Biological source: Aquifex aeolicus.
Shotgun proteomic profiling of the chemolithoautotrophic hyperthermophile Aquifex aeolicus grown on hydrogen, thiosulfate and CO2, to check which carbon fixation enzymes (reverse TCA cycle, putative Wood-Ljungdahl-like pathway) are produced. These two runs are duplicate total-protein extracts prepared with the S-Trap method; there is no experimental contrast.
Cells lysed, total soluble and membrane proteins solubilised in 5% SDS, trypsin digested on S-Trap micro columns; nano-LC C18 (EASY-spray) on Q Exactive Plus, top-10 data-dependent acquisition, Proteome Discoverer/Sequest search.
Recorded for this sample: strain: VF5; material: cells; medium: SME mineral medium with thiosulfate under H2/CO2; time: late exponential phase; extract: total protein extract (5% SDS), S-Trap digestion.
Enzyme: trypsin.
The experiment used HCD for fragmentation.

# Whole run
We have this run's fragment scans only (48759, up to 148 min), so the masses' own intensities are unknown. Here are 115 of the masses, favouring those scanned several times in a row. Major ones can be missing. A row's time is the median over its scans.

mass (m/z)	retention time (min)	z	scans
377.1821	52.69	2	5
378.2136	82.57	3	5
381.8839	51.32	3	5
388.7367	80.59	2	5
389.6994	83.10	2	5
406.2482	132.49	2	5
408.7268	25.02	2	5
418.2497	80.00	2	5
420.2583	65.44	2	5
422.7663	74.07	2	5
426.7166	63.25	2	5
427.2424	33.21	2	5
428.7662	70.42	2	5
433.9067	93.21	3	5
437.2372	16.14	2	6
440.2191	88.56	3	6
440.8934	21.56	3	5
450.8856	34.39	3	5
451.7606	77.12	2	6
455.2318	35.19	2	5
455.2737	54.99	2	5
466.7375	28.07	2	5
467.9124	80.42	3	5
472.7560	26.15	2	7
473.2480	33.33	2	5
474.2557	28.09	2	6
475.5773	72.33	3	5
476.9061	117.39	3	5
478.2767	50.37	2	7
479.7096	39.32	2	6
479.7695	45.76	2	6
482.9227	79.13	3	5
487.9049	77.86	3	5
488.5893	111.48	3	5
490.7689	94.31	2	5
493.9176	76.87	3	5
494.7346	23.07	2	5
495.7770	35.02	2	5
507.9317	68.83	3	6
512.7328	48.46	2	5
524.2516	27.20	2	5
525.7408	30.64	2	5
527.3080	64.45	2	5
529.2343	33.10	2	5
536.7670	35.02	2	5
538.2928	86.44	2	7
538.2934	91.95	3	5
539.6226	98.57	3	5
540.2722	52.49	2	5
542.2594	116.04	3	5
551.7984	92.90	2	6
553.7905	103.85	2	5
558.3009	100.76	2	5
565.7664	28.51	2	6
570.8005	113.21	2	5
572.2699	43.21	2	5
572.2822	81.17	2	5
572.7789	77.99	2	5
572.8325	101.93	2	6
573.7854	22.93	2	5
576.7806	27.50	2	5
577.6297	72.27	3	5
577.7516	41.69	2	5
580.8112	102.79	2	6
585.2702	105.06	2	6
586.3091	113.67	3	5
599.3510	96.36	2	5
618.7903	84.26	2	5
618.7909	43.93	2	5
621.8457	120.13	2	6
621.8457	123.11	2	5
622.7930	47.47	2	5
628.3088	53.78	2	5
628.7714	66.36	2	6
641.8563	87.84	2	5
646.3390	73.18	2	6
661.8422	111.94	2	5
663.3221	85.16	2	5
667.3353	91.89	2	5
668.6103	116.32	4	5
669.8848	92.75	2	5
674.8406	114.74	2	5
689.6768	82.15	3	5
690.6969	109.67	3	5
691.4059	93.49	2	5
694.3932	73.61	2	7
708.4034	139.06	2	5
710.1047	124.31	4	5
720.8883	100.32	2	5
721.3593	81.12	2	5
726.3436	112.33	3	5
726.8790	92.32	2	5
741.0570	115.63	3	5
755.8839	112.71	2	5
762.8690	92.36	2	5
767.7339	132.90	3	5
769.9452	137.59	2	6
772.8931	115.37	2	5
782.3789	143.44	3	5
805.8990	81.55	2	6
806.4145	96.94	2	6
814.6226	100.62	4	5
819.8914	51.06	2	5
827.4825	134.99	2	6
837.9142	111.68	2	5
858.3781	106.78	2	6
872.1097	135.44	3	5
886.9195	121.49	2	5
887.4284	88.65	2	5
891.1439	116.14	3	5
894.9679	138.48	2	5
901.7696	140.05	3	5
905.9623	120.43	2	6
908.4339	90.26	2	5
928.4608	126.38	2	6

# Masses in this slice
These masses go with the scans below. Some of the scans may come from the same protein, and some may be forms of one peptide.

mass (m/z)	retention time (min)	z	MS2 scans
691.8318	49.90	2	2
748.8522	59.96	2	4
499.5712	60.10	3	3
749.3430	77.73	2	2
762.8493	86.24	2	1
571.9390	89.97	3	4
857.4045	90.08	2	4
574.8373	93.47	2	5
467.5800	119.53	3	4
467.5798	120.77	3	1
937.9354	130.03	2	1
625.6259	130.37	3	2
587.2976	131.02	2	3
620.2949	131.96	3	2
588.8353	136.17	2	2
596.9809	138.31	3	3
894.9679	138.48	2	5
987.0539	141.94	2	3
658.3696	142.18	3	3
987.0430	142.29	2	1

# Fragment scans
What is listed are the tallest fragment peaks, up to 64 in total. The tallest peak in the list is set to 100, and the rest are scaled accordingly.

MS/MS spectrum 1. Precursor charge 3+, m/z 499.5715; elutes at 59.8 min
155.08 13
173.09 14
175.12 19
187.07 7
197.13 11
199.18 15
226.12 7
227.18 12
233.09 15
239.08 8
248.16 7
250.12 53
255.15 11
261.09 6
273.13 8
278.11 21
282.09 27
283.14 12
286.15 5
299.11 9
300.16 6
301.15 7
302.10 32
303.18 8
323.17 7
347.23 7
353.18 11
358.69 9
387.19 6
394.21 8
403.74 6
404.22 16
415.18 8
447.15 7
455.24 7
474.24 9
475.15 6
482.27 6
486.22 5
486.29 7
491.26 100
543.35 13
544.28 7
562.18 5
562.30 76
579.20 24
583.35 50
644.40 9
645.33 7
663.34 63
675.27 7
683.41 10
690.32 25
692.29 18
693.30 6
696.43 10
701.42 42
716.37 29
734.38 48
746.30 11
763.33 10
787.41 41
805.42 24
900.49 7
Best match: NYDGEIAATASTQR
Assignment confidence: almost certain
What each peak is:
155.08 13 ?
173.09 14 ?
175.12 19 y1
187.07 7 internal-GE
197.13 11 ?
199.18 15 ?
226.12 7 ?
227.18 12 ?
233.09 15 ?
239.08 8 ?
248.16 7 ?
250.12 53 a2
255.15 11 ?
261.09 6 b2-NH3
273.13 8 y5-NH3(2+)
278.11 21 b2
282.09 27 ?
283.14 12 ?
286.15 5 y2-NH3
299.11 9 ?
300.16 6 internal-GEI
301.15 7 ?
302.10 32 internal-DGE
303.18 8 y2
323.17 7 y6-H2O(2+)
347.23 7 ?
353.18 11 ?
358.69 9 y7-H2O(2+)
387.19 6 ?
394.21 8 y8-H2O(2+)
403.74 6 ?
404.22 16 y3
415.18 8 internal-DGEI
447.15 7 ?
455.24 7 ?
474.24 9 ?
475.15 6 ?
482.27 6 ?
486.22 5 ?
486.29 7 ?
491.26 100 y4
543.35 13 ?
544.28 7 y5-H2O
562.18 5 ?
562.30 76 y5
579.20 24 b5
583.35 50 ?
644.40 9 ?
645.33 7 y6-H2O
663.34 63 y6
675.27 7 b6-NH3
683.41 10 ?
690.32 25 ?
692.29 18 b6
693.30 6 ?
696.43 10 ?
701.42 42 ?
716.37 29 y7-H2O
734.38 48 y7
746.30 11 b7-NH3
763.33 10 b7
787.41 41 y8-H2O
805.42 24 y8
900.49 7 y9-H2O
Apparently also in the isolation window: ATQLPPELK (2+, m/z 498.79): 173.09 [b2]; 301.15 [b3]; 486.29 [y4]; 583.35 [y5]; 696.43 [y6]

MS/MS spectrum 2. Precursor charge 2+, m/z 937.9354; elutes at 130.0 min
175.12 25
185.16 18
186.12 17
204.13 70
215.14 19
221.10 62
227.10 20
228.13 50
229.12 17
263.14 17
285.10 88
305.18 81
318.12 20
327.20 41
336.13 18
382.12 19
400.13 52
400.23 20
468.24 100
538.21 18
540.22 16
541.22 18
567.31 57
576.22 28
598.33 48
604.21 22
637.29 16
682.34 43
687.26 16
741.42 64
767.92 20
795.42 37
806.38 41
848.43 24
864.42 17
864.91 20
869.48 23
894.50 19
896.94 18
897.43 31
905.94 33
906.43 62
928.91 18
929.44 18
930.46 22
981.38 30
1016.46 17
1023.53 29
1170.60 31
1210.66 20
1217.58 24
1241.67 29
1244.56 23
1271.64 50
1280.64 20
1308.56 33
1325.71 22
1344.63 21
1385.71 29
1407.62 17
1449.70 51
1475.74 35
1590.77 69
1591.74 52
Best match: M(+15.99)HDGFTFEVLDVYTGK
Assignment confidence: almost certain
What each peak is:
175.12 25 ?
185.16 18 ?
186.12 17 y2-H2O
204.13 70 y2
215.14 19 ?
221.10 62 b2-CH4SO
227.10 20 ?
228.13 50 ?
229.12 17 internal-EV
263.14 17 internal-VY
285.10 88 b2
305.18 81 y3
318.12 20 ?
327.20 41 ?
336.13 18 b3-CH4SO
382.12 19 b3-H2O
400.13 52 b3
400.23 20 ?
468.24 100 y4
538.21 18 ?
540.22 16 b5-CH4SO
541.22 18 ?
567.31 57 y5
576.22 28 a5
598.33 48 ?
604.21 22 b5
637.29 16 ?
682.34 43 y6
687.26 16 b6-H2O
741.42 64 ?
767.92 20 ?
795.42 37 y7
806.38 41 ?
848.43 24 ?
864.42 17 y15(2+)
864.91 20 ?
869.48 23 ?
894.50 19 y8
896.94 18 ?
897.43 31 ?
905.94 33 p-CH4SO(2+)
906.43 62 ?
928.91 18 ?
929.44 18 ?
930.46 22 ?
981.38 30 b8
1016.46 17 ?
1023.53 29 y9
1170.60 31 y10
1210.66 20 ?
1217.58 24 ?
1241.67 29 ?
1244.56 23 b11-CH4SO
1271.64 50 y11
1280.64 20 ?
1308.56 33 b11
1325.71 22 ?
1344.63 21 ?
1385.71 29 ?
1407.62 17 b12
1449.70 51 ?
1475.74 35 y13
1590.77 69 y14
1591.74 52 ?

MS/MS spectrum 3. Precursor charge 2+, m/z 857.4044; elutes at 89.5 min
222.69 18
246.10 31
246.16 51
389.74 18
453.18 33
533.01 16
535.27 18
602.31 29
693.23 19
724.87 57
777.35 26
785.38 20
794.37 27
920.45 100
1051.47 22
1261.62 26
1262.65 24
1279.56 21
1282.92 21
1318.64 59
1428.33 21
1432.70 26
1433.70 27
Best match: GSHNGPLMPVSFEDAR
Assignment confidence: highly likely
What each peak is:
222.69 18 ?
246.10 31 ?
246.16 51 y2
389.74 18 ?
453.18 33 b5
533.01 16 ?
535.27 18 ?
602.31 29 ?
693.23 19 ?
724.87 57 ?
777.35 26 ?
785.38 20 y14(2+)
794.37 27 b8
920.45 100 y8
1051.47 22 y9
1261.62 26 y11
1262.65 24 ?
1279.56 21 ?
1282.92 21 ?
1318.64 59 y12
1428.33 21 ?
1432.70 26 y13
1433.70 27 y13 iso1

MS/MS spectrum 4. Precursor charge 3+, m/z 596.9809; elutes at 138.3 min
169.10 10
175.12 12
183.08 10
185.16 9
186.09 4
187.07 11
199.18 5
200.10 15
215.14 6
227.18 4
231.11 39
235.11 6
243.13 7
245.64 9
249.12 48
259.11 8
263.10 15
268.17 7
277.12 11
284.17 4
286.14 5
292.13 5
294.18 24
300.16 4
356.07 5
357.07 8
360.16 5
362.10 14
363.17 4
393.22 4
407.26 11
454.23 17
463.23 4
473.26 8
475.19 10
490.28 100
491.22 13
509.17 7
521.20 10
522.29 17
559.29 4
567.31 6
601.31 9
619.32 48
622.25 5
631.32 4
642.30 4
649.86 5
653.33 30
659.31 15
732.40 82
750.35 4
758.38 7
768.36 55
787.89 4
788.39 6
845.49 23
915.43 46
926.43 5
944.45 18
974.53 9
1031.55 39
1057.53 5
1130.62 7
Best match: AQSGFPAVGEILEPFAR
Assignment confidence: almost certain
What each peak is:
169.10 10 internal-PA
175.12 12 y1
183.08 10 b2-NH3
185.16 9 ?
186.09 4 ?
187.07 11 internal-GE
199.18 5 internal-IL-CO
200.10 15 b2
215.14 6 internal-EI-CO
227.18 4 internal-IL
231.11 39 ?
235.11 6 ?
243.13 7 internal-EI
245.64 9 y4(2+)
249.12 48 ?
259.11 8 ?
263.10 15 ?
268.17 7 internal-PAV
277.12 11 ?
284.17 4 ?
286.14 5 internal-VGE
292.13 5 internal-SGF
294.18 24 ?
300.16 4 internal-GEI
356.07 5 ?
357.07 8 ?
360.16 5 ?
362.10 14 ?
363.17 4 ?
393.22 4 y3
407.26 11 ?
454.23 17 internal-PAVGE
463.23 4 a5
473.26 8 ?
475.19 10 ?
490.28 100 y4
491.22 13 b5
509.17 7 ?
521.20 10 ?
522.29 17 ?
559.29 4 ?
567.31 6 internal-PAVGEI
601.31 9 y5-H2O
619.32 48 y5
622.25 5 ?
631.32 4 a7
642.30 4 ?
649.86 5 y12(2+)
653.33 30 ?
659.31 15 b7
732.40 82 y6
750.35 4 ?
758.38 7 b8
768.36 55 ?
787.89 4 ?
788.39 6 ?
845.49 23 y7
915.43 46 ?
926.43 5 b10-H2O
944.45 18 b10
974.53 9 y8
1031.55 39 y9
1057.53 5 b11
1130.62 7 y10

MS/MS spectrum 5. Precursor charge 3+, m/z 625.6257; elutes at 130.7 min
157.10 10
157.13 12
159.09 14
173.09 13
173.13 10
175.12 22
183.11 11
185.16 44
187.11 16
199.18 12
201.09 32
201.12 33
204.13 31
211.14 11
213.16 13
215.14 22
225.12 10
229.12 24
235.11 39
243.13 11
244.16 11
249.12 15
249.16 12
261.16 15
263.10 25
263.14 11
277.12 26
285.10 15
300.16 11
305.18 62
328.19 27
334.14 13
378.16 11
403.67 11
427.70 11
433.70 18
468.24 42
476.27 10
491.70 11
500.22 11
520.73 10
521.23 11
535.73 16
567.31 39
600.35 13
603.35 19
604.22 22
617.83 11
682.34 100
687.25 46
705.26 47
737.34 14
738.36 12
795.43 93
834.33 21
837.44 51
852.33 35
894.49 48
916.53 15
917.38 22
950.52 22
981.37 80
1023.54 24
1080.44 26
Same neutral mass as scan 2, in a different charge state. The peaks in common include scan 2's y2, y3, y4, y5, y6, y7, y8 and y9.
Best match: M(+15.99)HDGFTFEVLDVYTGK
Assignment confidence: almost certain
What each peak is:
157.10 10 ?
157.13 12 ?
159.09 14 ?
173.09 13 ?
173.13 10 ?
175.12 22 ?
183.11 11 ?
185.16 44 internal-VL-CO
187.11 16 y2-NH3
199.18 12 ?
201.09 32 ?
201.12 33 internal-EV-CO
204.13 31 y2
211.14 11 ?
213.16 13 internal-VL
215.14 22 ?
225.12 10 ?
229.12 24 internal-EV
235.11 39 ?
243.13 11 ?
244.16 11 ?
249.12 15 internal-FT
249.16 12 ?
261.16 15 ?
263.10 25 ?
263.14 11 internal-VY
277.12 26 internal-FE
285.10 15 b2
300.16 11 ?
305.18 62 y3
328.19 27 internal-VLD
334.14 13 ?
378.16 11 internal-TFE
403.67 11 ?
427.70 11 ?
433.70 18 ?
468.24 42 y4
476.27 10 ?
491.70 11 ?
500.22 11 ?
520.73 10 ?
521.23 11 ?
535.73 16 ?
567.31 39 y5
600.35 13 ?
603.35 19 ?
604.22 22 b5
617.83 11 ?
682.34 100 y6
687.25 46 b6-H2O
705.26 47 b6
737.34 14 ?
738.36 12 ?
795.43 93 y7
834.33 21 b7-H2O
837.44 51 ?
852.33 35 b7
894.49 48 y8
916.53 15 ?
917.38 22 b8-CH4SO
950.52 22 ?
981.37 80 b8
1023.54 24 y9
1080.44 26 b9
Apparently also in the isolation window: EAVIDFVLDTK (2+, m/z 625.34): 201.09 [b2]; 300.16 [b3]; 476.27 [y4]; 837.44 [y7]; 950.52 [y8]

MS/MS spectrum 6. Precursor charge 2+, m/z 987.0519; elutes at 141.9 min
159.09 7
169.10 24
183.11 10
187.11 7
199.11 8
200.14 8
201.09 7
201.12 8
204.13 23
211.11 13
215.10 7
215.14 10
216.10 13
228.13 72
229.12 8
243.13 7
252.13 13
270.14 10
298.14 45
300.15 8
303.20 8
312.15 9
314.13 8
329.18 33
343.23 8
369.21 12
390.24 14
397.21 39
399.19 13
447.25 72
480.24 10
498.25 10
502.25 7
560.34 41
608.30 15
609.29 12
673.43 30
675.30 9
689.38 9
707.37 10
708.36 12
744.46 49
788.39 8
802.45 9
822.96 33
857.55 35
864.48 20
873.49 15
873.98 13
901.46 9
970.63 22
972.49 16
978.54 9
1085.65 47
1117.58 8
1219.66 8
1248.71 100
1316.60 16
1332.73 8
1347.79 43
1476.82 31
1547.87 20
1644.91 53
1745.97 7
Best match: LNTPAEVYDLLALIGSVGK
Assignment confidence: almost certain
What each peak is:
159.09 7 ?
169.10 24 internal-PA
183.11 10 ?
187.11 7 y2-NH3
199.11 8 internal-TP
200.14 8 a2
201.09 7 internal-AE
201.12 8 internal-EV-CO
204.13 23 y2
211.11 13 b2-NH3
215.10 7 ?
215.14 10 ?
216.10 13 internal-NT
228.13 72 b2
229.12 8 internal-EV
243.13 7 ?
252.13 13 internal-TPA-H2O
270.14 10 internal-TPA
298.14 45 internal-PAE
300.15 8 internal-AEV
303.20 8 y3
312.15 9 b3-NH3
314.13 8 ?
329.18 33 b3
343.23 8 ?
369.21 12 ?
390.24 14 y4
397.21 39 internal-PAEV
399.19 13 internal-TPAE
447.25 72 y5
480.24 10 b5-NH3
498.25 10 ?
502.25 7 ?
560.34 41 y6
608.30 15 b6-H2O
609.29 12 b6-NH3
673.43 30 y7
675.30 9 internal-PAEVYD
689.38 9 ?
707.37 10 b7-H2O
708.36 12 b7-NH3
744.46 49 y8
788.39 8 ?
802.45 9 ?
822.96 33 y16(2+)
857.55 35 y9
864.48 20 y17-H2O(2+)
873.49 15 y17(2+)
873.98 13 ?
901.46 9 ?
970.63 22 y10
972.49 16 ?
978.54 9 p-NH3(2+)
1085.65 47 y11
1117.58 8 ?
1219.66 8 ?
1248.71 100 y12
1316.60 16 ?
1332.73 8 ?
1347.79 43 y13
1476.82 31 y14
1547.87 20 y15
1644.91 53 y16
1745.97 7 y17

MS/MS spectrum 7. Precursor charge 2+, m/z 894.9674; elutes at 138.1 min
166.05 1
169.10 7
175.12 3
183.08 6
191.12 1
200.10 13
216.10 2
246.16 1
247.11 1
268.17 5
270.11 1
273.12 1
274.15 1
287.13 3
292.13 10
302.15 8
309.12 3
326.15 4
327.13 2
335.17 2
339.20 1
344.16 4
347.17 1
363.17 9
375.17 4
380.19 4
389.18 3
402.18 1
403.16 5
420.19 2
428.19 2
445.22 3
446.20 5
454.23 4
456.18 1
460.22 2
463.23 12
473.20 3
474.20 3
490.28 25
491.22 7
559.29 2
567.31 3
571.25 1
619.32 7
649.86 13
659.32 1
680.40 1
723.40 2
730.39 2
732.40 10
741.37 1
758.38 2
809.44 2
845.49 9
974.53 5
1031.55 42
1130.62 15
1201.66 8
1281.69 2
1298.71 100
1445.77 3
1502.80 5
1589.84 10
The same neutral mass as scan 4, in a different charge state and at about the same time. Shared peaks include scan 4's y4, y5, y6, y7, y8, y9, y10 and y12(2+).
Best match: AQSGFPAVGEILEPFAR
Assignment confidence: almost certain
What each peak is:
166.05 1 ?
169.10 7 internal-PA
175.12 3 y1
183.08 6 b2-NH3
191.12 1 ?
200.10 13 b2
216.10 2 internal-QS
246.16 1 y2
247.11 1 ?
268.17 5 internal-PAV
270.11 1 b3-NH3
273.12 1 internal-QSG
274.15 1 ?
287.13 3 b3
292.13 10 internal-SGF
302.15 8 internal-GFP
309.12 3 ?
326.15 4 b4-H2O
327.13 2 b4-NH3
335.17 2 ?
339.20 1 ?
344.16 4 b4
347.17 1 ?
363.17 9 ?
375.17 4 ?
380.19 4 ?
389.18 3 internal-SGFP
402.18 1 ?
403.16 5 ?
420.19 2 internal-QSGF
428.19 2 ?
445.22 3 ?
446.20 5 ?
454.23 4 internal-PAVGE
456.18 1 ?
460.22 2 ?
463.23 12 a5
473.20 3 ?
474.20 3 b5-NH3
490.28 25 y4
491.22 7 b5
559.29 2 ?
567.31 3 internal-PAVGEI
571.25 1 b6-NH3
619.32 7 y5
649.86 13 y12(2+)
659.32 1 b7
680.40 1 ?
723.40 2 y13(2+)
730.39 2 a8
732.40 10 y6
741.37 1 ?
758.38 2 b8
809.44 2 ?
845.49 9 y7
974.53 5 y8
1031.55 42 y9
1130.62 15 y10
1201.66 8 y11
1281.69 2 y12-NH3
1298.71 100 y12
1445.77 3 y13
1502.80 5 y14
1589.84 10 y15

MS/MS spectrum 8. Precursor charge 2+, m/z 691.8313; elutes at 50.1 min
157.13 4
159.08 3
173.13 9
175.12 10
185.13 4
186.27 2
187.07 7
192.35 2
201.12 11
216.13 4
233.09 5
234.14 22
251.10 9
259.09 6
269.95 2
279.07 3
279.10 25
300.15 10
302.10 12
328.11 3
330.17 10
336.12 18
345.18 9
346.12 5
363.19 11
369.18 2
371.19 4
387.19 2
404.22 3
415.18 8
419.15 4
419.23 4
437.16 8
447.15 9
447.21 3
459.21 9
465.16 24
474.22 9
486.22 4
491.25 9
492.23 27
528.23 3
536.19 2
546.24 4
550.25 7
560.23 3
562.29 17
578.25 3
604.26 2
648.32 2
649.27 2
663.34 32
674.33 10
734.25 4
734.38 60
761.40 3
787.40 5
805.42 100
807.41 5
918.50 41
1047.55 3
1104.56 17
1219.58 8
Against scan 1, this peptide measures about 114.04 Da lighter. Recurring here: scan 1's y1, y3, y4, y5, y6, y7 and y8. Moved by the same mass: that scan's b5 to 465.16 (b4 here), b6 to 578.25 (b5 here), b7 to 649.27 (b6 here).
Best match: YDGEIAATASTQR
Assignment confidence: almost certain
What each peak is:
157.13 4 internal-IA-CO
159.08 3 internal-AS
173.13 9 ?
175.12 10 y1
185.13 4 internal-IA
186.27 2 ?
187.07 7 internal-GE
192.35 2 ?
201.12 11 ?
216.13 4 ?
233.09 5 ?
234.14 22 ?
251.10 9 a2
259.09 6 ?
269.95 2 ?
279.07 3 ?
279.10 25 b2
300.15 10 internal-GEI
302.10 12 internal-DGE
328.11 3 ?
330.17 10 ?
336.12 18 b3
345.18 9 ?
346.12 5 ?
363.19 11 ?
369.18 2 ?
371.19 4 internal-GEIA
387.19 2 y3-NH3
404.22 3 y3
415.18 8 internal-DGEI
419.15 4 ?
419.23 4 ?
437.16 8 a4
447.15 9 b4-H2O
447.21 3 ?
459.21 9 ?
465.16 24 b4
474.22 9 ?
486.22 4 ?
491.25 9 y4
492.23 27 ?
528.23 3 ?
536.19 2 ?
546.24 4 ?
550.25 7 a5
560.23 3 b5-H2O
562.29 17 y5
578.25 3 b5
604.26 2 ?
648.32 2 ?
649.27 2 b6
663.34 32 y6
674.33 10 ?
734.25 4 ?
734.38 60 y7
761.40 3 ?
787.40 5 y8-H2O
805.42 100 y8
807.41 5 ?
918.50 41 y9
1047.55 3 y10
1104.56 17 y11
1219.58 8 y12

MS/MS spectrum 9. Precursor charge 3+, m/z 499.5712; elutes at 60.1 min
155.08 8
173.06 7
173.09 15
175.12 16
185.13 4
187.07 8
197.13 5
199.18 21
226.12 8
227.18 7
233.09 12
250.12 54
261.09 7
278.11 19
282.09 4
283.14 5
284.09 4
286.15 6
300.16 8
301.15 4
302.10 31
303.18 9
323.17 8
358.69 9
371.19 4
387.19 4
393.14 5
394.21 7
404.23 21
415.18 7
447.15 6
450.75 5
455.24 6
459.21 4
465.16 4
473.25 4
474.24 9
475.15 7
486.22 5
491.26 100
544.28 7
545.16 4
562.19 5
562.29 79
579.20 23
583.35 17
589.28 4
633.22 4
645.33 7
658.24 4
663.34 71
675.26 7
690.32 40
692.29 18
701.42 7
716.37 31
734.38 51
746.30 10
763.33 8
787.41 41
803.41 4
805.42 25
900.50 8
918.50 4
Same precursor as scan 1 and at about the same time. Shared peaks include that scan's y1, y2, y3, y4, y5, y6, y7 and y8.
Best match: NYDGEIAATASTQR
Assignment confidence: almost certain
What each peak is:
155.08 8 internal-AT-H2O
173.06 7 internal-DG
173.09 15 internal-AT
175.12 16 y1
185.13 4 internal-IA
187.07 8 internal-GE
197.13 5 ?
199.18 21 ?
226.12 8 ?
227.18 7 ?
233.09 12 ?
250.12 54 a2
261.09 7 b2-NH3
278.11 19 b2
282.09 4 ?
283.14 5 ?
284.09 4 internal-DGE-H2O
286.15 6 y2-NH3
300.16 8 internal-GEI
301.15 4 ?
302.10 31 internal-DGE
303.18 9 y2
323.17 8 y6-H2O(2+)
358.69 9 y7-H2O(2+)
371.19 4 internal-GEIA
387.19 4 y3-NH3
393.14 5 b3
394.21 7 y8-H2O(2+)
404.23 21 y3
415.18 7 internal-DGEI
447.15 6 ?
450.75 5 y9-H2O(2+)
455.24 6 ?
459.21 4 ?
465.16 4 internal-YDGE
473.25 4 y4-H2O
474.24 9 ?
475.15 7 ?
486.22 5 ?
491.26 100 y4
544.28 7 y5-H2O
545.16 4 ?
562.19 5 ?
562.29 79 y5
579.20 23 b5
583.35 17 ?
589.28 4 ?
633.22 4 ?
645.33 7 y6-H2O
658.24 4 ?
663.34 71 y6
675.26 7 b6-NH3
690.32 40 ?
692.29 18 b6
701.42 7 ?
716.37 31 y7-H2O
734.38 51 y7
746.30 10 b7-NH3
763.33 8 b7
787.41 41 y8-H2O
803.41 4 ?
805.42 25 y8
900.50 8 y9-H2O
918.50 4 y9

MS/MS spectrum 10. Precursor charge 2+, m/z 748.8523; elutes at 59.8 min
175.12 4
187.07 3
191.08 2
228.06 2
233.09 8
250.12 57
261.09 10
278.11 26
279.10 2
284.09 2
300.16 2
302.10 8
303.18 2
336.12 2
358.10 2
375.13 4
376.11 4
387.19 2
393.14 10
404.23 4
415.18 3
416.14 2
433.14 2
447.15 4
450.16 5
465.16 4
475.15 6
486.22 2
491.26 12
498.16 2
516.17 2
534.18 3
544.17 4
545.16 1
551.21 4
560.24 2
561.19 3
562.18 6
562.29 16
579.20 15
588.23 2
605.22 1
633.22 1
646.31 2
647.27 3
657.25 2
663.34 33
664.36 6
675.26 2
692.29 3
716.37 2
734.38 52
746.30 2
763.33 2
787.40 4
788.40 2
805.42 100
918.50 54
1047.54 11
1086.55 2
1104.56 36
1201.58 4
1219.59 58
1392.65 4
Same neutral mass as scan 9, at another charge and at about the same time. Recurring here: that scan's y2, y3, y4, y5, y6, y7, y8 and y9.
Best match: NYDGEIAATASTQR
Assignment confidence: almost certain
What each peak is:
175.12 4 y1
187.07 3 internal-GE
191.08 2 ?
228.06 2 ?
233.09 8 ?
250.12 57 a2
261.09 10 b2-NH3
278.11 26 b2
279.10 2 internal-YD
284.09 2 internal-DGE-H2O
300.16 2 internal-GEI
302.10 8 internal-DGE
303.18 2 y2
336.12 2 internal-YDG
358.10 2 ?
375.13 4 b3-H2O
376.11 4 b3-NH3
387.19 2 ?
393.14 10 b3
404.23 4 y3
415.18 3 internal-DGEI
416.14 2 ?
433.14 2 b4-NH3
447.15 4 ?
450.16 5 b4
465.16 4 internal-YDGE
475.15 6 ?
486.22 2 ?
491.26 12 y4
498.16 2 ?
516.17 2 ?
534.18 3 ?
544.17 4 ?
545.16 1 ?
551.21 4 a5
560.24 2 ?
561.19 3 b5-H2O
562.18 6 b5-NH3
562.29 16 y5
579.20 15 b5
588.23 2 ?
605.22 1 ?
633.22 1 ?
646.31 2 y6-NH3
647.27 3 ?
657.25 2 ?
663.34 33 y6
664.36 6 ?
675.26 2 b6-NH3
692.29 3 b6
716.37 2 y7-H2O
734.38 52 y7
746.30 2 b7-NH3
763.33 2 b7
787.40 4 y8-H2O
788.40 2 ?
805.42 100 y8
918.50 54 y9
1047.54 11 y10
1086.55 2 y11-H2O
1104.56 36 y11
1201.58 4 y12-H2O
1219.59 58 y12
1392.65 4 ?

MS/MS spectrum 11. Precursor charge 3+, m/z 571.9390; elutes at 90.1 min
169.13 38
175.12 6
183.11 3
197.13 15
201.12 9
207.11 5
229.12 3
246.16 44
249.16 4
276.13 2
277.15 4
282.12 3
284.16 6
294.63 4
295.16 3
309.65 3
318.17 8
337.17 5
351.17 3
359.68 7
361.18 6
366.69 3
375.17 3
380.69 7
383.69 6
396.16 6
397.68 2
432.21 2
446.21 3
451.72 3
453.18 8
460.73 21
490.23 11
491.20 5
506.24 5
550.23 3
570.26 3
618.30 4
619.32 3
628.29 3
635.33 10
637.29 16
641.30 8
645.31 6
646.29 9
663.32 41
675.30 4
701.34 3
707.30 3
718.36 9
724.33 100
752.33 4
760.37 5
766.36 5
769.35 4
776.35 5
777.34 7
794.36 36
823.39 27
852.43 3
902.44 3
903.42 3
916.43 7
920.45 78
The same neutral mass as scan 3, at another charge. The peaks in common include scan 3's b5, b8, y2 and y8.
Best match: GSHNGPLMPVSFEDAR
Assignment confidence: almost certain
What each peak is:
169.13 38 internal-PV-CO
175.12 6 y1
183.11 3 ?
197.13 15 internal-PV
201.12 9 ?
207.11 5 ?
229.12 3 ?
246.16 44 y2
249.16 4 ?
276.13 2 ?
277.15 4 ?
282.12 3 b3
284.16 6 internal-PVS
294.63 4 ?
295.16 3 ?
309.65 3 ?
318.17 8 ?
337.17 5 ?
351.17 3 ?
359.68 7 ?
361.18 6 y3
366.69 3 ?
375.17 3 ?
380.69 7 ?
383.69 6 ?
396.16 6 b4
397.68 2 b8(2+)
432.21 2 ?
446.21 3 b9(2+)
451.72 3 y8-H2O(2+)
453.18 8 b5
460.73 21 y8(2+)
490.23 11 y4
491.20 5 ?
506.24 5 ?
550.23 3 b6
570.26 3 ?
618.30 4 ?
619.32 3 ?
628.29 3 ?
635.33 10 a7
637.29 16 y5
641.30 8 ?
645.31 6 b7-H2O
646.29 9 b7-NH3
663.32 41 b7
675.30 4 internal-PVSFED
701.34 3 ?
707.30 3 y6-NH3
718.36 9 ?
724.33 100 y6
752.33 4 ?
760.37 5 ?
766.36 5 a8
769.35 4 ?
776.35 5 b8-H2O
777.34 7 b8-NH3
794.36 36 b8
823.39 27 y7
852.43 3 ?
902.44 3 y8-H2O
903.42 3 y8-NH3
916.43 7 ?
920.45 78 y8

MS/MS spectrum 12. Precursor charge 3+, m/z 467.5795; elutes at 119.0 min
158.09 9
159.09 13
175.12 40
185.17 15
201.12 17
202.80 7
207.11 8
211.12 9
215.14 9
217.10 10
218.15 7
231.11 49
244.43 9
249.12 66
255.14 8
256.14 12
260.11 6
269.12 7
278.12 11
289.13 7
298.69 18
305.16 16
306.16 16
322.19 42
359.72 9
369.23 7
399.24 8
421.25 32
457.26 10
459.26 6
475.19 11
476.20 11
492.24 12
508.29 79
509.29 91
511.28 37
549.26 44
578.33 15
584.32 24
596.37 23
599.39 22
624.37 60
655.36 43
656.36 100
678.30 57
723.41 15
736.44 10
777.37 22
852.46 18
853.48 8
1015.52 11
Best match: ARPWIVEGWMR
Assignment confidence: almost certain
What each peak is:
158.09 9 y1-NH3
159.09 13 immonium W
175.12 40 y1
185.17 15 ?
201.12 17 ?
202.80 7 ?
207.11 8 ?
211.12 9 b2-NH3
215.14 9 ?
217.10 10 ?
218.15 7 ?
231.11 49 ?
244.43 9 ?
249.12 66 ?
255.14 8 ?
256.14 12 b4(2+)
260.11 6 ?
269.12 7 ?
278.12 11 ?
289.13 7 y2-NH3
298.69 18 ?
305.16 16 ?
306.16 16 y2
322.19 42 ?
359.72 9 ?
369.23 7 ?
399.24 8 ?
421.25 32 ?
457.26 10 ?
459.26 6 ?
475.19 11 ?
476.20 11 ?
492.24 12 y3
508.29 79 ?
509.29 91 ?
511.28 37 b4
549.26 44 y4
578.33 15 ?
584.32 24 ?
596.37 23 a5
599.39 22 ?
624.37 60 b5
655.36 43 ?
656.36 100 ?
678.30 57 y5
723.41 15 ?
736.44 10 ?
777.37 22 y6
852.46 18 ?
853.48 8 ?
1015.52 11 ?

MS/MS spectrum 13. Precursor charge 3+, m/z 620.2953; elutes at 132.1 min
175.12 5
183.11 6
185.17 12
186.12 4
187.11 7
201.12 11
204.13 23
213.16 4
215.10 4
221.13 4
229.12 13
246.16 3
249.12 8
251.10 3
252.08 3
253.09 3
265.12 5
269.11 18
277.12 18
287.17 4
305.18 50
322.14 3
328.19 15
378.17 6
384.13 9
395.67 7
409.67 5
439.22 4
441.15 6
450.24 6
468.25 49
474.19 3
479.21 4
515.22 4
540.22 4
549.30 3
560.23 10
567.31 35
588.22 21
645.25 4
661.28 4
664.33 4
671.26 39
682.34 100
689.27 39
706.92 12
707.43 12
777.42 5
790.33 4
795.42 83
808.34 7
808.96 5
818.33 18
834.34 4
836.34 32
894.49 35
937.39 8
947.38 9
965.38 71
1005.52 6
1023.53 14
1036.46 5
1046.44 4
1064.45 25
Relative to scan 5, this peptide measures about 15.99 Da lighter. Shared peaks include scan 5's y2, y3, y4, y5, y6, y7, y8 and y9. Moved by the same mass: that scan's b2 to 269.11, b5 to 588.22, b6 to 689.27, b7 to 836.34, b8 to 965.38.
Best match: MHDGFTFEVLDVYTGK
Assignment confidence: almost certain
What each peak is:
175.12 5 ?
183.11 6 ?
185.17 12 internal-VL-CO
186.12 4 y2-H2O
187.11 7 y2-NH3
201.12 11 internal-EV-CO
204.13 23 y2
213.16 4 internal-VL
215.10 4 internal-DV
221.13 4 internal-FT-CO
229.12 13 internal-EV
246.16 3 ?
249.12 8 internal-FT
251.10 3 ?
252.08 3 ?
253.09 3 internal-HD
265.12 5 internal-YT
269.11 18 b2
277.12 18 internal-FE
287.17 4 y3-H2O
305.18 50 y3
322.14 3 internal-YTG
328.19 15 internal-VLD
378.17 6 internal-TFE
384.13 9 b3
395.67 7 ?
409.67 5 b7-H2O(2+)
439.22 4 ?
441.15 6 b4
450.24 6 y4-H2O
468.25 49 y4
474.19 3 b8-H2O(2+)
479.21 4 internal-DVYT
515.22 4 ?
540.22 4 ?
549.30 3 y5-H2O
560.23 10 a5
567.31 35 y5
588.22 21 b5
645.25 4 ?
661.28 4 a6
664.33 4 y6-H2O
671.26 39 b6-H2O
682.34 100 y6
689.27 39 b6
706.92 12 ?
707.43 12 ?
777.42 5 y7-H2O
790.33 4 ?
795.42 83 y7
808.34 7 a7
808.96 5 ?
818.33 18 b7-H2O
834.34 4 ?
836.34 32 b7
894.49 35 y8
937.39 8 a8
947.38 9 b8-H2O
965.38 71 b8
1005.52 6 y9-H2O
1023.53 14 y9
1036.46 5 a9
1046.44 4 b9-H2O
1064.45 25 b9

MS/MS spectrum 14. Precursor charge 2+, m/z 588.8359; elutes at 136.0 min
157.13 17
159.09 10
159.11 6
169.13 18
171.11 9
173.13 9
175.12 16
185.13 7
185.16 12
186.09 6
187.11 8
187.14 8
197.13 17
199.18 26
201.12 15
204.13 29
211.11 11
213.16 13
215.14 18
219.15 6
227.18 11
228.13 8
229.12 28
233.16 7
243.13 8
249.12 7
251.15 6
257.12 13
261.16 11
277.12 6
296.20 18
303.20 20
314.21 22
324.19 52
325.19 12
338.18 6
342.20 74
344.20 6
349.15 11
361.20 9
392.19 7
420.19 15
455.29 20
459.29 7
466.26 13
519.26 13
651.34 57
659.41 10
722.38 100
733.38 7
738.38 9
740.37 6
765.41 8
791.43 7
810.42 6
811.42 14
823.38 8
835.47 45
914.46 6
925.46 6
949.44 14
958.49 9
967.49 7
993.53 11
Best match: (+27.99)-LSLIAGQYVGK
Assignment confidence: highly likely
What each peak is:
157.13 17 internal-IA-CO
159.09 10 ?
159.11 6 ?
169.13 18 ?
171.11 9 ?
173.13 9 ?
175.12 16 ?
185.13 7 internal-IA
185.16 12 ?
186.09 6 internal-GQ
187.11 8 y2-NH3
187.14 8 ?
197.13 17 ?
199.18 26 internal-LI-CO
201.12 15 a2
204.13 29 y2
211.11 11 b2-H2O
213.16 13 ?
215.14 18 ?
219.15 6 ?
227.18 11 internal-LI
228.13 8 ?
229.12 28 b2
233.16 7 ?
243.13 8 ?
249.12 7 ?
251.15 6 ?
257.12 13 internal-AGQ
261.16 11 ?
277.12 6 ?
296.20 18 ?
303.20 20 y3
314.21 22 a3
324.19 52 b3-H2O
325.19 12 ?
338.18 6 ?
342.20 74 b3
344.20 6 ?
349.15 11 internal-GQY
361.20 9 ?
392.19 7 ?
420.19 15 internal-AGQY
455.29 20 b4
459.29 7 ?
466.26 13 y4
519.26 13 ?
651.34 57 y6
659.41 10 ?
722.38 100 y7
733.38 7 ?
738.38 9 ?
740.37 6 ?
765.41 8 ?
791.43 7 ?
810.42 6 ?
811.42 14 ?
823.38 8 ?
835.47 45 y8
914.46 6 ?
925.46 6 ?
949.44 14 ?
958.49 9 ?
967.49 7 ?
993.53 11 ?

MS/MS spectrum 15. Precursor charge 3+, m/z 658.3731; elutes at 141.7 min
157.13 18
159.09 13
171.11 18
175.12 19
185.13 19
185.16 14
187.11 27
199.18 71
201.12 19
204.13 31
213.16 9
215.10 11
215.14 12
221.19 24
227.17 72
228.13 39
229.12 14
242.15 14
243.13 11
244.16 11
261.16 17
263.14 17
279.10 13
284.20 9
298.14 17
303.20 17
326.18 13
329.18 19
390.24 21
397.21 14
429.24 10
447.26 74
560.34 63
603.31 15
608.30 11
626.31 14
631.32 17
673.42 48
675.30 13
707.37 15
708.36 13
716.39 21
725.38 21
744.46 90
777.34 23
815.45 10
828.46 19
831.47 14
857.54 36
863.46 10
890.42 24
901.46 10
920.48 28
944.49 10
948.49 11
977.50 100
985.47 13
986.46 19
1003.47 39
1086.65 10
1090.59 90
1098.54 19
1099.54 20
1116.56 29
The same neutral mass as scan 6, in a different charge state and at about the same time. Shared peaks include scan 6's y2, y3, y4, y5, y6, y7, y8 and y9.
Best match: LNTPAEVYDLLALIGSVGK
Assignment confidence: almost certain
What each peak is:
157.13 18 internal-LA-CO
159.09 13 ?
171.11 18 internal-IG
175.12 19 ?
185.13 19 internal-LA
185.16 14 ?
187.11 27 y2-NH3
199.18 71 ?
201.12 19 internal-EV-CO
204.13 31 y2
213.16 9 ?
215.10 11 ?
215.14 12 ?
221.19 24 ?
227.17 72 ?
228.13 39 b2
229.12 14 internal-EV
242.15 14 ?
243.13 11 ?
244.16 11 ?
261.16 17 ?
263.14 17 internal-VY
279.10 13 internal-YD
284.20 9 internal-LIG
298.14 17 internal-PAE
303.20 17 y3
326.18 13 ?
329.18 19 b3
390.24 21 y4
397.21 14 internal-PAEV
429.24 10 y5-H2O
447.26 74 y5
560.34 63 y6
603.31 15 ?
608.30 11 b6-H2O
626.31 14 b6
631.32 17 ?
673.42 48 y7
675.30 13 internal-PAEVYD
707.37 15 b7-H2O
708.36 13 b7-NH3
716.39 21 ?
725.38 21 b7
744.46 90 y8
777.34 23 ?
815.45 10 ?
828.46 19 ?
831.47 14 ?
857.54 36 y9
863.46 10 ?
890.42 24 ?
901.46 10 ?
920.48 28 ?
944.49 10 ?
948.49 11 ?
977.50 100 ?
985.47 13 b9-H2O
986.46 19 ?
1003.47 39 b9
1086.65 10 ?
1090.59 90 ?
1098.54 19 b10-H2O
1099.54 20 b10-H2O iso1
1116.56 29 b10
Apparently also in the isolation window: LIIGGFIEEGLR (2+, m/z 658.88): 175.12 [y1]; 227.17 [b2]; 603.31 [y5]; 716.39 [y6]; 863.46 [y7]; 920.48 [y8]; 977.50 [y9]; 1090.59 [y10]

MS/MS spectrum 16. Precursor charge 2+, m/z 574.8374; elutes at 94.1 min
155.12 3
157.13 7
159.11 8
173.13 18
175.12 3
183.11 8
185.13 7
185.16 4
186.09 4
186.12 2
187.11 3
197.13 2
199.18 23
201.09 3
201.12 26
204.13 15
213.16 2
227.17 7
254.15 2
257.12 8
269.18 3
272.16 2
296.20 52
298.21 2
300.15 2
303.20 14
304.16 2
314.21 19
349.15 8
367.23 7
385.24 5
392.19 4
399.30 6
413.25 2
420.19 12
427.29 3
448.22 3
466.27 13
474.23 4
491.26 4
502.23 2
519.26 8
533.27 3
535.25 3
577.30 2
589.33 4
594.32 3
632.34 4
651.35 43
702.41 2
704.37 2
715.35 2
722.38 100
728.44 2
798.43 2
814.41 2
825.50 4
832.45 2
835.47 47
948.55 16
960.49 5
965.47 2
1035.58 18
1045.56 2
Against scan 14, this peptide measures about 28.00 Da lighter. Shared peaks include scan 14's y2, y3, y4, y6, y7 and y8. Moved by the same mass: that scan's b2 to 201.12, b3 to 314.21, b4 to 427.29.
Best match: LSLIAGQYVGK
Assignment confidence: almost certain
What each peak is:
155.12 3 ?
157.13 7 internal-IA-CO
159.11 8 ?
173.13 18 a2
175.12 3 ?
183.11 8 b2-H2O
185.13 7 internal-IA
185.16 4 ?
186.09 4 internal-GQ
186.12 2 y2-H2O
187.11 3 y2-NH3
197.13 2 ?
199.18 23 internal-LI-CO
201.09 3 ?
201.12 26 b2
204.13 15 y2
213.16 2 ?
227.17 7 internal-LI
254.15 2 ?
257.12 8 internal-AGQ
269.18 3 ?
272.16 2 ?
296.20 52 b3-H2O
298.21 2 internal-LIA
300.15 2 ?
303.20 14 y3
304.16 2 ?
314.21 19 b3
349.15 8 internal-GQY
367.23 7 ?
385.24 5 internal-SLIA
392.19 4 ?
399.30 6 a4
413.25 2 ?
420.19 12 internal-AGQY
427.29 3 b4
448.22 3 internal-GQYV
466.27 13 y4
474.23 4 ?
491.26 4 ?
502.23 2 ?
519.26 8 ?
533.27 3 ?
535.25 3 ?
577.30 2 y5-NH3
589.33 4 ?
594.32 3 y5
632.34 4 ?
651.35 43 y6
702.41 2 ?
704.37 2 ?
715.35 2 ?
722.38 100 y7
728.44 2 ?
798.43 2 ?
814.41 2 ?
825.50 4 ?
832.45 2 ?
835.47 47 y8
948.55 16 y9
960.49 5 ?
965.47 2 ?
1035.58 18 y10
1045.56 2 ?

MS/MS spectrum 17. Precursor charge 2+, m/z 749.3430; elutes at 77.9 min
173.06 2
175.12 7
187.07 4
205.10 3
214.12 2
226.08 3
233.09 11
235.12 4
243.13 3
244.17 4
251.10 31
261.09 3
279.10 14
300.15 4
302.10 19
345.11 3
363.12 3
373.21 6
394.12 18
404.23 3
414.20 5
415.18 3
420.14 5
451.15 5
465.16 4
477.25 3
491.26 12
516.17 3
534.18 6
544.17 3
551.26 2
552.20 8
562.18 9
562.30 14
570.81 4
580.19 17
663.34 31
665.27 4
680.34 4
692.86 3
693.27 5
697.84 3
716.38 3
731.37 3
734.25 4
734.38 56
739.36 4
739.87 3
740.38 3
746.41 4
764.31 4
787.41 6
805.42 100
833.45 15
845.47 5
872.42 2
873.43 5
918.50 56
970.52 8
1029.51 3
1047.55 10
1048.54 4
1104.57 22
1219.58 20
Relative to scan 1, this peptide measures about 0.98 Da heavier. Recurring here: scan 1's y1, y3, y4, y5, y6, y7 and y8. Shifted by that mass: scan 1's b2 to 279.10, b5 to 580.19, b6 to 693.27, b7 to 764.31.
Best match: N(+0.98)YDGEIAATASTQR
Assignment confidence: almost certain
What each peak is:
173.06 2 internal-DG
175.12 7 y1
187.07 4 internal-GE
205.10 3 ?
214.12 2 ?
226.08 3 ?
233.09 11 ?
235.12 4 ?
243.13 3 internal-EI
244.17 4 ?
251.10 31 a2
261.09 3 b2-H2O
279.10 14 b2
300.15 4 internal-GEI
302.10 19 internal-DGE
345.11 3 ?
363.12 3 ?
373.21 6 ?
394.12 18 b3
404.23 3 y3
414.20 5 ?
415.18 3 internal-DGEI
420.14 5 ?
451.15 5 b4
465.16 4 internal-YDGE
477.25 3 ?
491.26 12 y4
516.17 3 ?
534.18 6 ?
544.17 3 ?
551.26 2 ?
552.20 8 a5
562.18 9 b5-H2O
562.30 14 y5
570.81 4 ?
580.19 17 b5
663.34 31 y6
665.27 4 a6
680.34 4 ?
692.86 3 ?
693.27 5 b6
697.84 3 ?
716.38 3 y7-H2O
731.37 3 ?
734.25 4 ?
734.38 56 y7
739.36 4 ?
739.87 3 ?
740.38 3 ?
746.41 4 ?
764.31 4 b7
787.41 6 y8-H2O
805.42 100 y8
833.45 15 ?
845.47 5 ?
872.42 2 ?
873.43 5 ?
918.50 56 y9
970.52 8 ?
1029.51 3 ?
1047.55 10 y10
1048.54 4 ?
1104.57 22 y11
1219.58 20 y12

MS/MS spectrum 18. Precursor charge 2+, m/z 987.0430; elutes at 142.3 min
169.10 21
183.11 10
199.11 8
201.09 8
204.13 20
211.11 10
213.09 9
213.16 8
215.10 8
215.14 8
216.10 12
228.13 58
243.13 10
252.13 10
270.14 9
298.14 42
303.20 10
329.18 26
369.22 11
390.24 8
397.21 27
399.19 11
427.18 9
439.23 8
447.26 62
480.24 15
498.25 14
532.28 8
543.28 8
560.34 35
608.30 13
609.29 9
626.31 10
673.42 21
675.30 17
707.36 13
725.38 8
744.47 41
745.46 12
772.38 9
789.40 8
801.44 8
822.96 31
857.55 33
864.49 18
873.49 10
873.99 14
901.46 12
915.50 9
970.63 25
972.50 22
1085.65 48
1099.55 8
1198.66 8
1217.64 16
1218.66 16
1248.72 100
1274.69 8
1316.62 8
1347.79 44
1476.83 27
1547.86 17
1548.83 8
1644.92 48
The same precursor as scan 6 and at about the same time. Shared peaks include that scan's y11, y12, y13, y14, y15, y16, y16(2+) and y17(2+).
Best match: LNTPAEVYDLLALIGSVGK
Assignment confidence: highly likely
What each peak is:
169.10 21 internal-PA
183.11 10 ?
199.11 8 internal-TP
201.09 8 internal-AE
204.13 20 y2
211.11 10 b2-NH3
213.09 9 ?
213.16 8 ?
215.10 8 ?
215.14 8 ?
216.10 12 internal-NT
228.13 58 b2
243.13 10 ?
252.13 10 internal-TPA-H2O
270.14 9 internal-TPA
298.14 42 internal-PAE
303.20 10 y3
329.18 26 b3
369.22 11 ?
390.24 8 y4
397.21 27 internal-PAEV
399.19 11 internal-TPAE
427.18 9 ?
439.23 8 ?
447.26 62 y5
480.24 15 b5-NH3
498.25 14 ?
532.28 8 ?
543.28 8 ?
560.34 35 y6
608.30 13 b6-H2O
609.29 9 b6-NH3
626.31 10 b6
673.42 21 y7
675.30 17 internal-PAEVYD
707.36 13 b7-H2O
725.38 8 b7
744.47 41 y8
745.46 12 ?
772.38 9 ?
789.40 8 ?
801.44 8 ?
822.96 31 y16(2+)
857.55 33 y9
864.49 18 y17-H2O(2+)
873.49 10 y17(2+)
873.99 14 y17(2+) iso1
901.46 12 ?
915.50 9 ?
970.63 25 y10
972.50 22 ?
1085.65 48 y11
1099.55 8 b10-NH3
1198.66 8 ?
1217.64 16 ?
1218.66 16 ?
1248.72 100 y12
1274.69 8 ?
1316.62 8 ?
1347.79 44 y13
1476.83 27 y14
1547.86 17 y15
1548.83 8 ?
1644.92 48 y16

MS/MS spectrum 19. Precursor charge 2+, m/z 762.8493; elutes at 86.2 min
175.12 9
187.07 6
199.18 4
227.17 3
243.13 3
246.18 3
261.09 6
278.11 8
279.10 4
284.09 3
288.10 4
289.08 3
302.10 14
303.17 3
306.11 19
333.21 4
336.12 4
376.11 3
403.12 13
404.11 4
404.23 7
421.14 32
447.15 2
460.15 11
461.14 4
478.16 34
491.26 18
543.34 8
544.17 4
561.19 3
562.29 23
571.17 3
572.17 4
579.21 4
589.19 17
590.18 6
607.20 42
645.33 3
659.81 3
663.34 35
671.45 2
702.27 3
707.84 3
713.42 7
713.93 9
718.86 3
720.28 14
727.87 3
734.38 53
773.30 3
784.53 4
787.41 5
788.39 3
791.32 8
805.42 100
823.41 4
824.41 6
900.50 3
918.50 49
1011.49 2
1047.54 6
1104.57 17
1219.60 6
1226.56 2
Relative to scan 1, this peptide measures about 27.99 Da heavier. The peaks in common include scan 1's y1, y2, y3, y4, y5, y6, y7 and y8. Moved by the same mass: scan 1's b2 to 306.11, b5 to 607.20, b6 to 720.28, b7 to 791.32.
Best match: (+27.99)-NYDGEIAATASTQR
Assignment confidence: more likely than not
What each peak is:
175.12 9 y1
187.07 6 internal-GE
199.18 4 ?
227.17 3 ?
243.13 3 internal-EI
246.18 3 ?
261.09 6 ?
278.11 8 a2
279.10 4 internal-YD
284.09 3 internal-DGE-H2O
288.10 4 b2-H2O
289.08 3 b2-NH3
302.10 14 internal-DGE
303.17 3 y2
306.11 19 b2
333.21 4 ?
336.12 4 internal-YDG
376.11 3 ?
403.12 13 b3-H2O
404.11 4 b3-NH3
404.23 7 y3
421.14 32 b3
447.15 2 ?
460.15 11 b4-H2O
461.14 4 ?
478.16 34 b4
491.26 18 y4
543.34 8 ?
544.17 4 ?
561.19 3 ?
562.29 23 y5
571.17 3 ?
572.17 4 ?
579.21 4 a5
589.19 17 b5-H2O
590.18 6 ?
607.20 42 b5
645.33 3 y6-H2O
659.81 3 ?
663.34 35 y6
671.45 2 ?
702.27 3 b6-H2O
707.84 3 ?
713.42 7 ?
713.93 9 ?
718.86 3 ?
720.28 14 b6
727.87 3 ?
734.38 53 y7
773.30 3 b7-H2O
784.53 4 ?
787.41 5 y8-H2O
788.39 3 y8-NH3
791.32 8 b7
805.42 100 y8
823.41 4 ?
824.41 6 ?
900.50 3 y9-H2O
918.50 49 y9
1011.49 2 ?
1047.54 6 y10
1104.57 17 y11
1219.60 6 y12
1226.56 2 ?

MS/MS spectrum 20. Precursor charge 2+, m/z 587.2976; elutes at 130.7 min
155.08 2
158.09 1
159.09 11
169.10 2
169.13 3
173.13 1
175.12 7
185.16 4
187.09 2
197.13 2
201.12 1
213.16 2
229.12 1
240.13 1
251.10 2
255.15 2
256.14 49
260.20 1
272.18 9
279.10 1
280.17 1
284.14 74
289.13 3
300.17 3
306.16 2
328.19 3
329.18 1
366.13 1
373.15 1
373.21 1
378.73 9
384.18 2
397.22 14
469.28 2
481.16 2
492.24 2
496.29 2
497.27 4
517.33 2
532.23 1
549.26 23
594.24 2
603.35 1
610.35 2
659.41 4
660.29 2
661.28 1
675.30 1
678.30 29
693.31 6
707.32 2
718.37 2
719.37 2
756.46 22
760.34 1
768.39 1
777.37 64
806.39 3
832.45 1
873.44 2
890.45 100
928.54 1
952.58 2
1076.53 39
Compared with scan 12, this peptide measures about 227.14 Da lighter. The peaks in common include scan 12's y1, y2, y3, y4, y5 and y6. Shifted by that mass: scan 12's b4 to 284.14 (b2 here), b5 to 397.22 (b3 here).
Best match: PWIVEGWMR
Assignment confidence: almost certain
What each peak is:
155.08 2 ?
158.09 1 y1-NH3
159.09 11 immonium W
169.10 2 ?
169.13 3 ?
173.13 1 ?
175.12 7 y1
185.16 4 internal-IV-CO
187.09 2 ?
197.13 2 ?
201.12 1 internal-VE-CO
213.16 2 internal-IV
229.12 1 internal-VE
240.13 1 ?
251.10 2 ?
255.15 2 ?
256.14 49 a2
260.20 1 ?
272.18 9 internal-WI-CO
279.10 1 ?
280.17 1 ?
284.14 74 b2
289.13 3 y2-NH3
300.17 3 internal-WI
306.16 2 y2
328.19 3 ?
329.18 1 ?
366.13 1 ?
373.15 1 internal-EGW
373.21 1 ?
378.73 9 ?
384.18 2 ?
397.22 14 b3
469.28 2 ?
481.16 2 ?
492.24 2 y3
496.29 2 b4
497.27 4 ?
517.33 2 ?
532.23 1 y4-NH3
549.26 23 y4
594.24 2 ?
603.35 1 ?
610.35 2 ?
659.41 4 ?
660.29 2 y5-H2O
661.28 1 y5-NH3
675.30 1 ?
678.30 29 y5
693.31 6 ?
707.32 2 ?
718.37 2 ?
719.37 2 ?
756.46 22 ?
760.34 1 y6-NH3
768.39 1 ?
777.37 64 y6
806.39 3 ?
832.45 1 ?
873.44 2 ?
890.45 100 y7
928.54 1 ?
952.58 2 ?
1076.53 39 y8

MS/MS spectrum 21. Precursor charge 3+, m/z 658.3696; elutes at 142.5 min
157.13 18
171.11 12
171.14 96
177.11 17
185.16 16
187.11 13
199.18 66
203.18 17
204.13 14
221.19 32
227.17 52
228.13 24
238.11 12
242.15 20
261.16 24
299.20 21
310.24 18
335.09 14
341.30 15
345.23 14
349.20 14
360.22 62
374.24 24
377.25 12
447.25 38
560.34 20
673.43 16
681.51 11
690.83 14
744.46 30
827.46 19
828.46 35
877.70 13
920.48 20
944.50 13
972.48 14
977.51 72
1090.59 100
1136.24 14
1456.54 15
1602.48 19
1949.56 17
Same neutral mass as scan 6, in a different charge state. The peaks in common include scan 6's b2, y2, y5, y6, y7 and y8.
Best match: LNTPAEVYDLLALIGSVGK
Assignment confidence: highly likely
What each peak is:
157.13 18 ?
171.11 12 ?
171.14 96 ?
177.11 17 ?
185.16 16 ?
187.11 13 y2-NH3
199.18 66 ?
203.18 17 ?
204.13 14 y2
221.19 32 ?
227.17 52 ?
228.13 24 b2
238.11 12 ?
242.15 20 ?
261.16 24 ?
299.20 21 ?
310.24 18 ?
335.09 14 ?
341.30 15 ?
345.23 14 ?
349.20 14 ?
360.22 62 ?
374.24 24 ?
377.25 12 ?
447.25 38 y5
560.34 20 y6
673.43 16 y7
681.51 11 ?
690.83 14 ?
744.46 30 y8
827.46 19 ?
828.46 35 ?
877.70 13 ?
920.48 20 ?
944.50 13 ?
972.48 14 ?
977.51 72 ?
1090.59 100 ?
1136.24 14 ?
1456.54 15 ?
1602.48 19 ?
1949.56 17 ?

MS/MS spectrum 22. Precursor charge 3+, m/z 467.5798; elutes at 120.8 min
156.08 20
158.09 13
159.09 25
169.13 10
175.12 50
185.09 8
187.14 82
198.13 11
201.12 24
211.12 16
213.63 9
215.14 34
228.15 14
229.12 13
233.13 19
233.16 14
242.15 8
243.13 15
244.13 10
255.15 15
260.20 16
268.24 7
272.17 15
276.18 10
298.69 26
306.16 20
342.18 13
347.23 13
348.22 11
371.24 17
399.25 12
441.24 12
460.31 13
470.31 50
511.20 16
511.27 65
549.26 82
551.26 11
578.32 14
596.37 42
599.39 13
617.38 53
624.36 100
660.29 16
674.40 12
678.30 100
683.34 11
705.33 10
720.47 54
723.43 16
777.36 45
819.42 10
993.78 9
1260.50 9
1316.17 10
Same precursor as scan 12, but 2 min later. Recurring here: that scan's b4, b5, y1, y2, y4, y5 and y6.
Best match: ARPWIVEGWMR
Assignment confidence: almost certain
What each peak is:
156.08 20 ?
158.09 13 y1-NH3
159.09 25 immonium W
169.13 10 ?
175.12 50 y1
185.09 8 ?
187.14 82 ?
198.13 11 ?
201.12 24 internal-VE-CO
211.12 16 b2-NH3
213.63 9 ?
215.14 34 ?
228.15 14 b2
229.12 13 internal-VE
233.13 19 ?
233.16 14 ?
242.15 8 ?
243.13 15 ?
244.13 10 ?
255.15 15 ?
260.20 16 ?
268.24 7 ?
272.17 15 ?
276.18 10 ?
298.69 26 ?
306.16 20 y2
342.18 13 ?
347.23 13 ?
348.22 11 ?
371.24 17 ?
399.25 12 ?
441.24 12 ?
460.31 13 ?
470.31 50 ?
511.20 16 ?
511.27 65 b4
549.26 82 y4
551.26 11 ?
578.32 14 ?
596.37 42 a5
599.39 13 ?
617.38 53 ?
624.36 100 b5
660.29 16 y5-H2O
674.40 12 ?
678.30 100 y5
683.34 11 ?
705.33 10 ?
720.47 54 ?
723.43 16 b6
777.36 45 y6
819.42 10 ?
993.78 9 ?
1260.50 9 ?
1316.17 10 ?

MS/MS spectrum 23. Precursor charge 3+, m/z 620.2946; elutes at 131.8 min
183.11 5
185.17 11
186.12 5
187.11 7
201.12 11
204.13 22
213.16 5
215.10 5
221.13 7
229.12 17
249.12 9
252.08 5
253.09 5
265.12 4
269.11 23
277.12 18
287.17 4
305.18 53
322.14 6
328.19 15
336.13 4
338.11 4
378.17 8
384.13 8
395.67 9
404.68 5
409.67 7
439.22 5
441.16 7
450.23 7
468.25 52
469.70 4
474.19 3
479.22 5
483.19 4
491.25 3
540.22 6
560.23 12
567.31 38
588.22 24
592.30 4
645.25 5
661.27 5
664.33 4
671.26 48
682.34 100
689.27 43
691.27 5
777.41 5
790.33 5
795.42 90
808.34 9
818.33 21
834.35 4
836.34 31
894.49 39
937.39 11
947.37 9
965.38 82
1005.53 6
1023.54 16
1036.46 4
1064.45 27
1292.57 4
The same precursor as scan 13 and at about the same time. Shared peaks include that scan's y2, y3, y4, y5, y6, y7, y8 and y9.
Best match: MHDGFTFEVLDVYTGK
Assignment confidence: almost certain
What each peak is:
183.11 5 ?
185.17 11 internal-VL-CO
186.12 5 y2-H2O
187.11 7 y2-NH3
201.12 11 internal-EV-CO
204.13 22 y2
213.16 5 internal-VL
215.10 5 internal-DV
221.13 7 internal-FT-CO
229.12 17 internal-EV
249.12 9 internal-FT
252.08 5 ?
253.09 5 internal-HD
265.12 4 internal-YT
269.11 23 b2
277.12 18 internal-FE
287.17 4 y3-H2O
305.18 53 y3
322.14 6 internal-YTG
328.19 15 internal-VLD
336.13 4 b6-H2O(2+)
338.11 4 ?
378.17 8 internal-TFE
384.13 8 b3
395.67 9 ?
404.68 5 ?
409.67 7 b7-H2O(2+)
439.22 5 ?
441.16 7 b4
450.23 7 y4-H2O
468.25 52 y4
469.70 4 ?
474.19 3 b8-H2O(2+)
479.22 5 internal-DVYT
483.19 4 b8(2+)
491.25 3 internal-LDVY
540.22 6 ?
560.23 12 a5
567.31 38 y5
588.22 24 b5
592.30 4 ?
645.25 5 ?
661.27 5 a6
664.33 4 y6-H2O
671.26 48 b6-H2O
682.34 100 y6
689.27 43 b6
691.27 5 ?
777.41 5 y7-H2O
790.33 5 ?
795.42 90 y7
808.34 9 a7
818.33 21 b7-H2O
834.35 4 ?
836.34 31 b7
894.49 39 y8
937.39 11 a8
947.37 9 b8-H2O
965.38 82 b8
1005.53 6 y9-H2O
1023.54 16 y9
1036.46 4 a9
1064.45 27 b9
1292.57 4 b11

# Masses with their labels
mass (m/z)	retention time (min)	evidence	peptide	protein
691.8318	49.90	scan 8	YDGEIAATASTQR	fbp
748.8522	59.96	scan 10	NYDGEIAATASTQR	fbp
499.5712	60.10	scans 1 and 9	NYDGEIAATASTQR	fbp
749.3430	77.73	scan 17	N(+0.98)YDGEIAATASTQR	fbp
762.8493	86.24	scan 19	(+27.99)-NYDGEIAATASTQR (uncertain)	fbp, if the peptide is right
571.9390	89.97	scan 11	GSHNGPLMPVSFEDAR	fbp
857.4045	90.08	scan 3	GSHNGPLMPVSFEDAR	fbp
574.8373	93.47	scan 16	LSLIAGQYVGK	fbp
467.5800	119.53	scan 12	ARPWIVEGWMR	fbp
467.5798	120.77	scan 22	ARPWIVEGWMR	fbp
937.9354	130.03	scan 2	M(+15.99)HDGFTFEVLDVYTGK	fbp
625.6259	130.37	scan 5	M(+15.99)HDGFTFEVLDVYTGK	fbp
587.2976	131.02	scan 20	PWIVEGWMR	fbp
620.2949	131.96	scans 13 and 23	MHDGFTFEVLDVYTGK	fbp
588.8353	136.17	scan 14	(+27.99)-LSLIAGQYVGK	fbp
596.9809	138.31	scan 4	AQSGFPAVGEILEPFAR	fbp
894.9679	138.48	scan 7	AQSGFPAVGEILEPFAR	fbp
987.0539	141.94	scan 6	LNTPAEVYDLLALIGSVGK	fbp
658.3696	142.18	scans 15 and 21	LNTPAEVYDLLALIGSVGK	fbp
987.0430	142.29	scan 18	LNTPAEVYDLLALIGSVGK	fbp

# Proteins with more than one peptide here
- Scans 1, 2, 3, 4, 5, 6, 7, 8, 9, 10, 11, 12, 13, 14, 15, 16, 17, 18, 20, 21, 22 and 23: 9 peptides of Fructose-1,6-bisphosphate aldolase/phosphatase (fbp, O67659). These scans cover residues 161-176, 180-198, 207-231 and 240-281 of its 381 residues. Scan 19 may belong here too.